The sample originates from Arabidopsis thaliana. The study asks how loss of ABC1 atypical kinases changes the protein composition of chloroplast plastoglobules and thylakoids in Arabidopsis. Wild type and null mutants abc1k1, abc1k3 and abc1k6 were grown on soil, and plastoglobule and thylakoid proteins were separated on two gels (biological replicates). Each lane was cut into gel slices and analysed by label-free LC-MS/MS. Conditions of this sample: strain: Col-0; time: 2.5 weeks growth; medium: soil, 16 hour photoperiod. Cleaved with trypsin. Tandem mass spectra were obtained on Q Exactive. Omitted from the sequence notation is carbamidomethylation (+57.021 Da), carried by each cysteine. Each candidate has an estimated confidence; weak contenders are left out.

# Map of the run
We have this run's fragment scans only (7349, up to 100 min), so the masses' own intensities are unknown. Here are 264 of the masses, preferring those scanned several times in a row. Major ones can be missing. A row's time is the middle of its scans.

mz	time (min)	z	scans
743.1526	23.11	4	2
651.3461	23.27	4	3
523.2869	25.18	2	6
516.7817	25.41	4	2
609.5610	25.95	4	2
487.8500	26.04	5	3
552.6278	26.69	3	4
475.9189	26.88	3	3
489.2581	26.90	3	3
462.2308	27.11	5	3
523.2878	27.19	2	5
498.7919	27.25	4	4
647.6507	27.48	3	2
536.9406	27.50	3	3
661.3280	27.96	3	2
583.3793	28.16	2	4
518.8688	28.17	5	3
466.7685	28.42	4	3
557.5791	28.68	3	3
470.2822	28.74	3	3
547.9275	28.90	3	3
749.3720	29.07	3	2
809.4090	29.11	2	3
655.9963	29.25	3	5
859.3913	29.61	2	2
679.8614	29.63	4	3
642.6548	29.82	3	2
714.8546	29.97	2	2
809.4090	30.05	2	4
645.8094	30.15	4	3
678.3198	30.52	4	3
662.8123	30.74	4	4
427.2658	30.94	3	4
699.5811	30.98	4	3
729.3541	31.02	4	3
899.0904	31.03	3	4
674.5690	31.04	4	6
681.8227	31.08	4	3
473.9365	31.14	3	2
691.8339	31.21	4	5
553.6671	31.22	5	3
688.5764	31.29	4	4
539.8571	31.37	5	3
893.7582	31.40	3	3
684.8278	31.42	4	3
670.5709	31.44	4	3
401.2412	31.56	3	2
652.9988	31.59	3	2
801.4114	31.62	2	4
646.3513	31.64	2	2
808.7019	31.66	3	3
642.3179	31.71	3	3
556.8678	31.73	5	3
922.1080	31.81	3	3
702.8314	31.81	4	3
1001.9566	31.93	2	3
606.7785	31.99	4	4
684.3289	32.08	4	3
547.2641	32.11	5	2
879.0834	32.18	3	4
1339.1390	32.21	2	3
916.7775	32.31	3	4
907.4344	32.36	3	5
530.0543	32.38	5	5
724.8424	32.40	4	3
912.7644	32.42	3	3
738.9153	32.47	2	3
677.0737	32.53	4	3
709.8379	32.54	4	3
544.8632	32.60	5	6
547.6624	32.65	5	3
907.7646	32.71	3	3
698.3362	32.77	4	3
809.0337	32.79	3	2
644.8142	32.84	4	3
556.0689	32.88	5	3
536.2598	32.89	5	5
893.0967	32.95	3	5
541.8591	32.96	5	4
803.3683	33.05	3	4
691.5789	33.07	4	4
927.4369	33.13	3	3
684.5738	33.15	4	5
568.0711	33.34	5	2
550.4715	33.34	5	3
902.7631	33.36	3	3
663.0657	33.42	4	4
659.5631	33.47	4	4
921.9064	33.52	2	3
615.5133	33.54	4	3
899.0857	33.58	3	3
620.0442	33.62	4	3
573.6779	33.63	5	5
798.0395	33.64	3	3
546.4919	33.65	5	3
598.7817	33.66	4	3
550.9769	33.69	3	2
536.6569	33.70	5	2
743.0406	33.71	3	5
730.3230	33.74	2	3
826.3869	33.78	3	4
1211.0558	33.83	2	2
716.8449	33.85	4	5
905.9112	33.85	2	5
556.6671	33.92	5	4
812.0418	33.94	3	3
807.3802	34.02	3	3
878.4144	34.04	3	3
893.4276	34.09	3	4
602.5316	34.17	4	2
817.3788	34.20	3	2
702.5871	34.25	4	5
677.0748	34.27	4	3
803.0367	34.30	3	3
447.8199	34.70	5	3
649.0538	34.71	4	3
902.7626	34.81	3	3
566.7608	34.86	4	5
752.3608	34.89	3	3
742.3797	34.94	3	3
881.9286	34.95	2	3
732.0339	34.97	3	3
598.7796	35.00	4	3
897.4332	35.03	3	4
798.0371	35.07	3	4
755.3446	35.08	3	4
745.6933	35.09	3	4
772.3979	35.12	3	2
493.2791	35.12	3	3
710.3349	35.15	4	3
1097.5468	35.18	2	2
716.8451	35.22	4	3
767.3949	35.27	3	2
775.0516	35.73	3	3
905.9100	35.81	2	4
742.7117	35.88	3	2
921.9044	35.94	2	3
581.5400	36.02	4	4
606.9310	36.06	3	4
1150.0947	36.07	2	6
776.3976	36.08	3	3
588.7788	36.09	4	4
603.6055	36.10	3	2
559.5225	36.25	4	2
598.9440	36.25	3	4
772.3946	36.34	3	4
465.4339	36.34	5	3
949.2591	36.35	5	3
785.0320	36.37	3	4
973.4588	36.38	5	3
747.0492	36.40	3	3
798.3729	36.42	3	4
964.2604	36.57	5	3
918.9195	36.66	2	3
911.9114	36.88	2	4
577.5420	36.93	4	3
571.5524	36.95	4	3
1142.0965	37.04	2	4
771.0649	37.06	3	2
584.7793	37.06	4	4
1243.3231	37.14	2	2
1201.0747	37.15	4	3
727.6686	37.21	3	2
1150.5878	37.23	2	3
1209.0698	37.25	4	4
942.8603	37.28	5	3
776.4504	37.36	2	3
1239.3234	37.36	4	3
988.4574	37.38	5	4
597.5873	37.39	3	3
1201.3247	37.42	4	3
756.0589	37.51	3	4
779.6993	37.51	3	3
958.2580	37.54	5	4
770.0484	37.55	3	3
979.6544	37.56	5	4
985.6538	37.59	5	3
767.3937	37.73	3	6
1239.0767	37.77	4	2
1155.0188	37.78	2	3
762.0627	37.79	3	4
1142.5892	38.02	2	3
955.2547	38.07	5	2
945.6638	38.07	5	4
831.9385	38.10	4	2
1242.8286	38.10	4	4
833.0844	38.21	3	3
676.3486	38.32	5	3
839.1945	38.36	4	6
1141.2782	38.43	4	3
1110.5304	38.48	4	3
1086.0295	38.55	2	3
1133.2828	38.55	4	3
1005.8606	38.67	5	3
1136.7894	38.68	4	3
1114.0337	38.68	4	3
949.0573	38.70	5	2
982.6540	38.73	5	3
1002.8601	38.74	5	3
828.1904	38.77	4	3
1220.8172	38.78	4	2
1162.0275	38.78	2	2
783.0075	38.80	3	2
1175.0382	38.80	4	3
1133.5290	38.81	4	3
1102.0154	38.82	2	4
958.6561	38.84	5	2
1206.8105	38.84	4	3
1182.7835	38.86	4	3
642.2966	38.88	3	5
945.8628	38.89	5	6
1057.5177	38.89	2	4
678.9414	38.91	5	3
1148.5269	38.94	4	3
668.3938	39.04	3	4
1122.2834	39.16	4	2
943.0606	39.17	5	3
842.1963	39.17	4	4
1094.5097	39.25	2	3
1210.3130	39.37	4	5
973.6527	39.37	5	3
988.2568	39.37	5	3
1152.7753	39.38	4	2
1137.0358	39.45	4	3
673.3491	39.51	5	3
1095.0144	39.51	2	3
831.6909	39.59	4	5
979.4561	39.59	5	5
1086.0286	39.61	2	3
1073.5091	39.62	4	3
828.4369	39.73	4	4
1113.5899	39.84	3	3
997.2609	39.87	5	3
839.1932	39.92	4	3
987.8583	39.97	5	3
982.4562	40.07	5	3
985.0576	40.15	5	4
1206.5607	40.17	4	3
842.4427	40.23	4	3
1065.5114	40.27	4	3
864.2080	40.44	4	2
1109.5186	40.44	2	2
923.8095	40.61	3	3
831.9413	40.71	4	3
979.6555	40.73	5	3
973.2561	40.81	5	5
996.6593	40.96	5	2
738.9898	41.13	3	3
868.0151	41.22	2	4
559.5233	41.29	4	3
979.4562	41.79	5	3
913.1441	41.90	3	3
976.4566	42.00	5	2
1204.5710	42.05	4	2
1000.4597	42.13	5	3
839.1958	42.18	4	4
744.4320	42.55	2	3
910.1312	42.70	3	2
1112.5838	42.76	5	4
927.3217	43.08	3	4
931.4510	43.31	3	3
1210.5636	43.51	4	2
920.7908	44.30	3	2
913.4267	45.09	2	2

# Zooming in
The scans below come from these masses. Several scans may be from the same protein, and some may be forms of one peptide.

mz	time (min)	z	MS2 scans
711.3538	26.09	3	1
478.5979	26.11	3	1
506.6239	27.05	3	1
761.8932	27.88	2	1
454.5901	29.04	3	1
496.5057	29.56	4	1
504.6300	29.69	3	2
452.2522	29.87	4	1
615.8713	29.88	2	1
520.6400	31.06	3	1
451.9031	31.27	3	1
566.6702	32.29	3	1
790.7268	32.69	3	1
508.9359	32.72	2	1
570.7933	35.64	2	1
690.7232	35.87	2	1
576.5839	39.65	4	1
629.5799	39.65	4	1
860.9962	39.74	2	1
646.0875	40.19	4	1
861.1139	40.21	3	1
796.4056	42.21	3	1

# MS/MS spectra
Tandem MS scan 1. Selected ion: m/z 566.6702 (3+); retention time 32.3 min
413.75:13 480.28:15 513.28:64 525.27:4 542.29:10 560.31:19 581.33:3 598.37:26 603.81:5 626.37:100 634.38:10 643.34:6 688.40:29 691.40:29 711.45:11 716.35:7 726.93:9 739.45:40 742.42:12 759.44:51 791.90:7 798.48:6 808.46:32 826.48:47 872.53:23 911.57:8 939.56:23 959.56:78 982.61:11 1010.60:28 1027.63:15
Shortlist:
- RLENLLSLAKENVAK | confident, 99%
Source protein: Protein ACTIVITY OF BC1 COMPLEX KINASE 1, chloroplastic (ABC1K1, Q8RWG1)
Ions assigned:
mz,ion
413.75,b7(2+)
480.28,y9(2+)
513.28,b4
542.29,y5-18
560.31,y5
598.37,a5
626.37,b5
634.38,b11(2+)
688.40,y6
691.40,b12(2+)
711.45,a6
739.45,b6
742.42,y7-17
759.44,y7
798.48,a7
808.46,b7-18
826.48,b7
872.53,y8
911.57,a8
939.56,b8
959.56,y9
982.61,a9
1010.60,b9

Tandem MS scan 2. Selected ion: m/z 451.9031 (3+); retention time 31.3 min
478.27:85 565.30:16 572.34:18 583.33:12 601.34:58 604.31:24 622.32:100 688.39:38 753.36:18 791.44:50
Shortlist:
- KVLMEMGSPFSK | fairly confident, 90%
Source protein: Glutamate--glyoxylate aminotransferase 1 (GGAT1, Q9LR30)
Ions assigned:
mz,ion
478.27,y4
565.30,y5
583.33,b5-18
601.34,b5
604.31,y6-18
622.32,y6
753.36,y7

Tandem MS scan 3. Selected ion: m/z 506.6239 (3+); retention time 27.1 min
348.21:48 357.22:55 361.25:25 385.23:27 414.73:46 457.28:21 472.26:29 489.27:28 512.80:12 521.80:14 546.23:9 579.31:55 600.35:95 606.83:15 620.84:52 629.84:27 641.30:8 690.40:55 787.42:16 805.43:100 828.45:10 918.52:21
Shortlist:
- RVESKLDLTDTIK | confident, 99%
Source protein: Protein ACTIVITY OF BC1 COMPLEX KINASE 1, chloroplastic (ABC1K1, Q8RWG1)
Ions assigned:
mz,ion
348.21,b6-18(2+)
357.22,b6(2+)
361.25,y3
414.73,b7(2+)
472.26,b4
512.80,b9-18(2+)
521.80,b9(2+)
579.31,b10(2+)
600.35,b5
620.84,b11-18(2+)
629.84,b11(2+)
690.40,y6
787.42,y7-18
805.43,y7
828.45,b7
918.52,y8

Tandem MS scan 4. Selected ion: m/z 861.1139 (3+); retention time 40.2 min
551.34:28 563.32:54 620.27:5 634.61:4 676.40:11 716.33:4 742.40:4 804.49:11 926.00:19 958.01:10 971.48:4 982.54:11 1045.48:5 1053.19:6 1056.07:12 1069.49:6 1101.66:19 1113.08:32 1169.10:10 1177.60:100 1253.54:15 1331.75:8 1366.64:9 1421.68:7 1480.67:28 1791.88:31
Shortlist:
- NIEDFLENFKDDPTVKIPGVYK | fairly confident, 90%
Source protein: Protein ACTIVITY OF BC1 COMPLEX KINASE 1, chloroplastic (ABC1K1, Q8RWG1)
Ions assigned:
mz,ion
551.34,y10(2+)
563.32,y5
676.40,y6
804.49,y7
1101.66,y10
1113.08,y19(2+)
1169.10,y20-17(2+)
1177.60,y20(2+)
1331.75,y12
1480.67,b12

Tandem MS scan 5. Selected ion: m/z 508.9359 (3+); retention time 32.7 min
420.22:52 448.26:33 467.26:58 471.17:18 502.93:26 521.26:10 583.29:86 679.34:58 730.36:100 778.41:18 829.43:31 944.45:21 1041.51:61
Shortlist:
- QAGKVPDVFYCLK | confident, 99%
Source protein: Glutamate--glyoxylate aminotransferase 1 (GGAT1, Q9LR30) (or a close relative)
Ions assigned:
mz,ion
467.26,b5-17
471.17,FYC internal
502.93,parent-18(3+)
521.26,y8(2+)
583.29,y4
730.36,y5
778.41,b8-17
829.43,y6
1041.51,y8

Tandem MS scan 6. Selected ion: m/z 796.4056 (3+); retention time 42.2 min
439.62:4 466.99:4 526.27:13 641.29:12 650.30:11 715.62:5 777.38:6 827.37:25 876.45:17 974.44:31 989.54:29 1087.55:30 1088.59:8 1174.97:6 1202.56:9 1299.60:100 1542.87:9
Shortlist:
- LYADKADVLVPDIFWDYTSR | fairly confident, 90%
Source protein: Protein ACTIVITY OF BC1 COMPLEX KINASE 3, chloroplastic (ABC1K3, Q9MA15)
Ions assigned:
mz,ion
526.27,y4
641.29,y5
650.30,y10(2+)
777.38,b7
827.37,y6
876.45,b8
974.44,y7
989.54,b9
1088.59,b10
1202.56,y9
1299.60,y10

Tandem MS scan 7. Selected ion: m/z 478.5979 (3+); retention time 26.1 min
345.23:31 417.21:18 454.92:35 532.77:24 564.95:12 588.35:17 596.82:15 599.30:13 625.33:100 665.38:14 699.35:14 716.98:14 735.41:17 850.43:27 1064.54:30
Shortlist:
- ALGKDVDFDKVAR | confident, 99%
Source protein: ATP-dependent zinc metalloprotease FTSH 1, chloroplastic (FTSH1, Q39102)
Ions assigned:
mz,ion
345.23,y3
417.21,y7-17(2+)
454.92,y12(3+)
532.77,y9(2+)
588.35,y5
596.82,y10(2+)
625.33,y11(2+)
735.41,y6
850.43,y7
1064.54,y9

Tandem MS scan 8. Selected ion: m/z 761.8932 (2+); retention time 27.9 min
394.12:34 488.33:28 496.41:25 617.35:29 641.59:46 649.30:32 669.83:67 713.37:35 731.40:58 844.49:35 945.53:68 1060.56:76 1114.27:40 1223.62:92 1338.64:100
Shortlist:
- ALDYDTLNENVKK | confident, 99%
Source protein: Glutamate--glyoxylate aminotransferase 1 (GGAT1, Q9LR30)
Ions assigned:
mz,ion
488.33,y4
617.35,y5
669.83,y11(2+)
731.40,y6
844.49,y7
945.53,y8
1060.56,y9
1223.62,y10
1338.64,y11

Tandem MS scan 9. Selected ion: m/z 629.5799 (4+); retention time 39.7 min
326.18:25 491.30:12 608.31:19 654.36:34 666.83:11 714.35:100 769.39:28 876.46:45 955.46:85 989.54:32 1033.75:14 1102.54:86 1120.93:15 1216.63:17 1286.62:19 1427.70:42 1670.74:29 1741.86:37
Against scan 6, the neutral mass is about 128.10 Da heavier. Recurring here: that scan's b8 and b9. Shifted by that mass: scan 6's y4 to 654.36 (y5 here), y5 to 769.39 (y6 here), y6 to 955.46 (y7 here), y7 to 1102.54 (y8 here), y10 to 1427.70 (y11 here).
Shortlist:
- LYADKADVLVPDIFWDYTSRK | fairly confident, 90%
Source protein: Protein ACTIVITY OF BC1 COMPLEX KINASE 3, chloroplastic (ABC1K3, Q9MA15)
Ions assigned:
mz,ion
491.30,y4
608.31,y9(2+)
654.36,y5
714.35,y11(2+)
769.39,y6
876.46,b8
955.46,y7
989.54,b9
1102.54,y8
1427.70,y11

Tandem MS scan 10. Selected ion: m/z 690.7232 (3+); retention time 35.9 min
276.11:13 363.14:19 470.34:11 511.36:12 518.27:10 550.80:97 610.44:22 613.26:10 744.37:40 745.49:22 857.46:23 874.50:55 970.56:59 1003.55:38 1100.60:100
Shortlist:
- LKGVLVESGSPEEFQLLPK | fairly confident, 90%
Source protein: Monodehydroascorbate reductase, chloroplastic/mitochondrial (MDAR5, P92947)
Ions assigned:
mz,ion
470.34,y4
511.36,b5
550.80,y9(2+)
857.46,b16(2+)
874.50,y7
970.56,b10
1003.55,y8
1100.60,y9

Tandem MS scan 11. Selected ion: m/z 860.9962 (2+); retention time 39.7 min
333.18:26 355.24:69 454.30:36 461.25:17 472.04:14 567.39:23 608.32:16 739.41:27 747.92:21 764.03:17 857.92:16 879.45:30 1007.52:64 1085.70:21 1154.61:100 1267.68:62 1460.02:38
Shortlist:
- LIQVLFKDGVFQWK | confident, 99%
Source protein: Protein ACTIVITY OF BC1 COMPLEX KINASE 1, chloroplastic (ABC1K1, Q8RWG1)
Ions assigned:
mz,ion
355.24,b3
454.30,b4
461.25,y3
567.39,b5
608.32,y4
739.41,y12-17(2+)
747.92,y12(2+)
879.45,y7
1007.52,y8
1154.61,y9
1267.68,y10

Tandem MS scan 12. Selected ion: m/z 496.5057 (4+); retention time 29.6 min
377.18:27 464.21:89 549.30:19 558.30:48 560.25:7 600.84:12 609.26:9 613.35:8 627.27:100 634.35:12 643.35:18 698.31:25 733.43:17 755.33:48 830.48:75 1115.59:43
Shortlist:
- AKHYLSLTSGGLGAYSDSR | fairly confident, 90%
Source protein: Glutamate--glyoxylate aminotransferase 1 (GGAT1, Q9LR30) (or a close relative)
Ions assigned:
mz,ion
377.18,y3
464.21,y4
558.30,b11(2+)
609.26,y5-18
613.35,b5
627.27,y5
634.35,b13-18(2+)
643.35,b13(2+)
698.31,y6
755.33,y7
1115.59,b11

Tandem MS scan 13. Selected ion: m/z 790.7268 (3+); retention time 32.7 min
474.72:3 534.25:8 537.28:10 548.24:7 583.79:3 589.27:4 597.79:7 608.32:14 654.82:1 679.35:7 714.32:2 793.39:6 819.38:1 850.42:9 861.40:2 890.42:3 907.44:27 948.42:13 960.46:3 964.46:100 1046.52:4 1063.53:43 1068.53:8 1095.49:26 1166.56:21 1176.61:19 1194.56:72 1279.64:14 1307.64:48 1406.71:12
Shortlist:
- SFANENREFVIVGGGNAAGYAAR | confident, 99%
Source protein: Monodehydroascorbate reductase, chloroplastic/mitochondrial (MDAR5, P92947)
Ions assigned:
mz,ion
474.72,b8(2+)
537.28,y5
548.24,b9(2+)
589.27,b10-17(2+)
597.79,b10(2+)
608.32,y6
679.35,y7
793.39,y8
819.38,b7
850.42,y9
890.42,y10-17
907.44,y10
948.42,b8
964.46,y11
1046.52,y12-17
1063.53,y12
1068.53,y21(2+)
1095.49,b9
1166.56,a10
1176.61,y13
1194.56,b10
1279.64,a11
1307.64,b11
1406.71,b12

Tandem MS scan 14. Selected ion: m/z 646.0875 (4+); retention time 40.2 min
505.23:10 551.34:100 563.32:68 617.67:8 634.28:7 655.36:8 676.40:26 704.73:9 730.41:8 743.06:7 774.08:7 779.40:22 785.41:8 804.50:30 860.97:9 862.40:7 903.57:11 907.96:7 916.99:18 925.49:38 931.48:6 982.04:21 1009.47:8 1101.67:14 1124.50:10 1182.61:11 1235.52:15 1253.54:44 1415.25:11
The same neutral mass as scan 4, at another charge and at about the same time. Recurring here: scan 4's y5, y6, y7, y10 and y10(2+).
Shortlist:
- NIEDFLENFKDDPTVKIPGVYK | fairly confident, 90%
Source protein: Protein ACTIVITY OF BC1 COMPLEX KINASE 1, chloroplastic (ABC1K1, Q8RWG1)
Ions assigned:
mz,ion
505.23,IEDF internal
551.34,y10(2+)
563.32,y5
676.40,y6
730.41,y13(2+)
785.41,y20(3+)
804.50,y7
860.97,y15(2+)
903.57,y8
916.99,y16-17(2+)
925.49,y16(2+)
982.04,y17(2+)
1101.67,y10

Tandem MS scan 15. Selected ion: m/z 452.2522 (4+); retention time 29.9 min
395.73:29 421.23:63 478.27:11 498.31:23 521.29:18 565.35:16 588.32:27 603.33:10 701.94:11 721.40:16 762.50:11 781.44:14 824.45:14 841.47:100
Shortlist:
- FPDKIGGHLPGVHYIR | fairly confident, 90%
Source protein: Monodehydroascorbate reductase, chloroplastic/mitochondrial (MDAR5, P92947)
Ions assigned:
mz,ion
421.23,y7(2+)
521.29,y14(3+)
588.32,y4
603.33,y11(2+)
781.44,y14(2+)
824.45,y7-17
841.47,y7

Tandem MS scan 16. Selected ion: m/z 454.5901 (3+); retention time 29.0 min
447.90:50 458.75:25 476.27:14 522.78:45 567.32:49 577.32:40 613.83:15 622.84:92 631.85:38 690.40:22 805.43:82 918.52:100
Compared with scan 3, the neutral mass is about 156.10 Da lighter. Recurring here: that scan's y6, y7 and y8.
Shortlist:
- VESKLDLTDTIK | confident, 99%
Source protein: Protein ACTIVITY OF BC1 COMPLEX KINASE 1, chloroplastic (ABC1K1, Q8RWG1)
Ions assigned:
mz,ion
476.27,y4
567.32,y10(2+)
577.32,y5
622.84,y11-18(2+)
631.85,y11(2+)
690.40,y6
805.43,y7
918.52,y8

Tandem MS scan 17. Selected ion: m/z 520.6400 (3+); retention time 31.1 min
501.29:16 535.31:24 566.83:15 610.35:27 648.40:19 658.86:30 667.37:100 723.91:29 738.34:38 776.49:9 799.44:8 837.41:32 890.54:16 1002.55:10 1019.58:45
Shortlist:
- LLNSIENKITLSSK | confident, 99%
Source protein: Probable plastid-lipid-associated protein 9, chloroplastic (PAP9, Q9M2P7)
Ions assigned:
mz,ion
501.29,y9-18(2+)
535.31,y5
566.83,y10(2+)
610.35,y11(2+)
648.40,y6
658.86,y12-17(2+)
667.37,y12(2+)
723.91,y13(2+)
776.49,y7
890.54,y8
1002.55,y9-17
1019.58,y9

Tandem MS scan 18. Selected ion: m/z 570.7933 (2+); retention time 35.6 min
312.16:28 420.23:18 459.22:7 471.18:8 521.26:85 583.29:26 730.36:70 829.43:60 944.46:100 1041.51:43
Relative to scan 5, this peptide measures about 384.21 Da lighter. The peaks in common include that scan's y4, y5, y6, y8 and y8(2+).
Shortlist:
- VPDVFYCLK | confident, 99%
Source protein: Glutamate--glyoxylate aminotransferase 1 (GGAT1, Q9LR30) (or a close relative)
Ions assigned:
mz,ion
312.16,b3
420.23,y3
471.18,FYC internal
521.26,y8(2+)
583.29,y4
730.36,y5
829.43,y6
944.46,y7
1041.51,y8

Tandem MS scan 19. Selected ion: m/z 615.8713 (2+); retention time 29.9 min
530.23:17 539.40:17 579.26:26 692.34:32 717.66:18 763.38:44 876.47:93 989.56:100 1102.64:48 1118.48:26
Shortlist:
- KLILALTEDSK | confident, 99%
Source protein: Protein ACTIVITY OF BC1 COMPLEX KINASE 1, chloroplastic (ABC1K1, Q8RWG1)
Ions assigned:
mz,ion
539.40,b5
579.26,y5
692.34,y6
763.38,y7
876.47,y8
989.56,y9
1102.64,y10

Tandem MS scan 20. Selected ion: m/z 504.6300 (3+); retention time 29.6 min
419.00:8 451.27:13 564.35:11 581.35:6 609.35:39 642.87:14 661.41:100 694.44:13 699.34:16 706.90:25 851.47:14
Shortlist:
- VQRPQIEPIIYR | confident, 99%
Source protein: Protein ACTIVITY OF BC1 COMPLEX KINASE 1, chloroplastic (ABC1K1, Q8RWG1)
Ions assigned:
mz,ion
451.27,y3
564.35,y4
642.87,y10(2+)
661.41,y5
706.90,y11(2+)
851.47,b7

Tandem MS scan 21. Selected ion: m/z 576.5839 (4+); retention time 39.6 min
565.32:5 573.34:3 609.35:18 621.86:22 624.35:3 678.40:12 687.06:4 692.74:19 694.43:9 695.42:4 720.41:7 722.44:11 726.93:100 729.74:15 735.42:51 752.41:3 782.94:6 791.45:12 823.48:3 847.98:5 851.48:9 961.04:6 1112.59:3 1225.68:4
Shortlist:
- VQRPQIEPIIYRDLFLFR | confident, 99%
Source protein: Protein ACTIVITY OF BC1 COMPLEX KINASE 1, chloroplastic (ABC1K1, Q8RWG1)
Ions assigned:
mz,ion
565.32,y8(2+)
609.35,b5
621.86,y9(2+)
678.40,y10(2+)
692.74,y16(3+)
695.42,y5
722.44,b6
726.93,y11(2+)
735.42,y17(3+)
782.94,y12-17(2+)
791.45,y12(2+)
823.48,a7
847.98,y13(2+)
851.48,b7
1112.59,y8-17
1225.68,y9-17

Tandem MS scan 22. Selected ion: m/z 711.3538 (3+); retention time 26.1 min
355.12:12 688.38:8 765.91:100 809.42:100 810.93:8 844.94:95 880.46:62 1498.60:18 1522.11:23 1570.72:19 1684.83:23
Shortlist:
- EDGAAASPSPSSRPASVVQYR | tentative, 60%
Source protein: Protein ACTIVITY OF BC1 COMPLEX KINASE 3, chloroplastic (ABC1K3, Q9MA15), if the peptide is right
Ions assigned:
mz,ion
355.12,b4-18
765.91,y14(2+)
809.42,y15(2+)
844.94,y16(2+)
880.46,y17(2+)

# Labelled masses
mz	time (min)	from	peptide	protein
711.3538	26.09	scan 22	EDGAAASPSPSSRPASVVQYR (uncertain)	ABC1K3, if the peptide is right
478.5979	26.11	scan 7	ALGKDVDFDKVAR	FTSH1
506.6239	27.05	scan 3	RVESKLDLTDTIK	ABC1K1
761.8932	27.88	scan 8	ALDYDTLNENVKK	GGAT1
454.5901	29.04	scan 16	VESKLDLTDTIK	ABC1K1
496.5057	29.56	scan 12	AKHYLSLTSGGLGAYSDSR	GGAT1 (or a close relative)
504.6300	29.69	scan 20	VQRPQIEPIIYR	ABC1K1
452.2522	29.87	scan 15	FPDKIGGHLPGVHYIR	MDAR5
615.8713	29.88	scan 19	KLILALTEDSK	ABC1K1
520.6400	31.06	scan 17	LLNSIENKITLSSK	PAP9
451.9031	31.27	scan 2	KVLMEMGSPFSK	GGAT1
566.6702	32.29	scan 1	RLENLLSLAKENVAK	ABC1K1
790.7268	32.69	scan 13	SFANENREFVIVGGGNAAGYAAR	MDAR5
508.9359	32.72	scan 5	QAGKVPDVFYCLK	GGAT1 (or a close relative)
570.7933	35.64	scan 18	VPDVFYCLK	GGAT1 (or a close relative)
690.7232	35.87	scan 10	LKGVLVESGSPEEFQLLPK	MDAR5
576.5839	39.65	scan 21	VQRPQIEPIIYRDLFLFR	ABC1K1
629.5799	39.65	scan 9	LYADKADVLVPDIFWDYTSRK	ABC1K3
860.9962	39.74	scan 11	LIQVLFKDGVFQWK	ABC1K1
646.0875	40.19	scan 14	NIEDFLENFKDDPTVKIPGVYK	ABC1K1
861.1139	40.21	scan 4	NIEDFLENFKDDPTVKIPGVYK	ABC1K1
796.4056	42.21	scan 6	LYADKADVLVPDIFWDYTSR	ABC1K3

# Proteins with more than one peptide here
- Scans 1, 3, 4, 11, 14, 16, 19, 20 and 21: 8 peptides of Protein ACTIVITY OF BC1 COMPLEX KINASE 1, chloroplastic (ABC1K1, Q8RWG1). These scans cover residues 266-283, 324-345, 557-585, 596-608 and 623-633 of its 682 residues.
- Scans 2, 5, 8, 12 and 18: 5 peptides of Glutamate--glyoxylate aminotransferase 1 (GGAT1, Q9LR30). These scans cover residues 5-17, 89-107, 268-279 and 407-419 of its 481 residues. 3 of the peptides could also come from a close relative.
- Scans 6 and 9: 2 peptides of Protein ACTIVITY OF BC1 COMPLEX KINASE 3, chloroplastic (ABC1K3, Q9MA15). These scans cover residues 310-330 of its 711 residues. Scan 22 may belong here too.
- Scans 10, 13 and 15: 3 peptides of Monodehydroascorbate reductase, chloroplastic/mitochondrial (MDAR5, P92947). These scans cover residues 55-77, 186-201 and 443-461 of its 493 residues.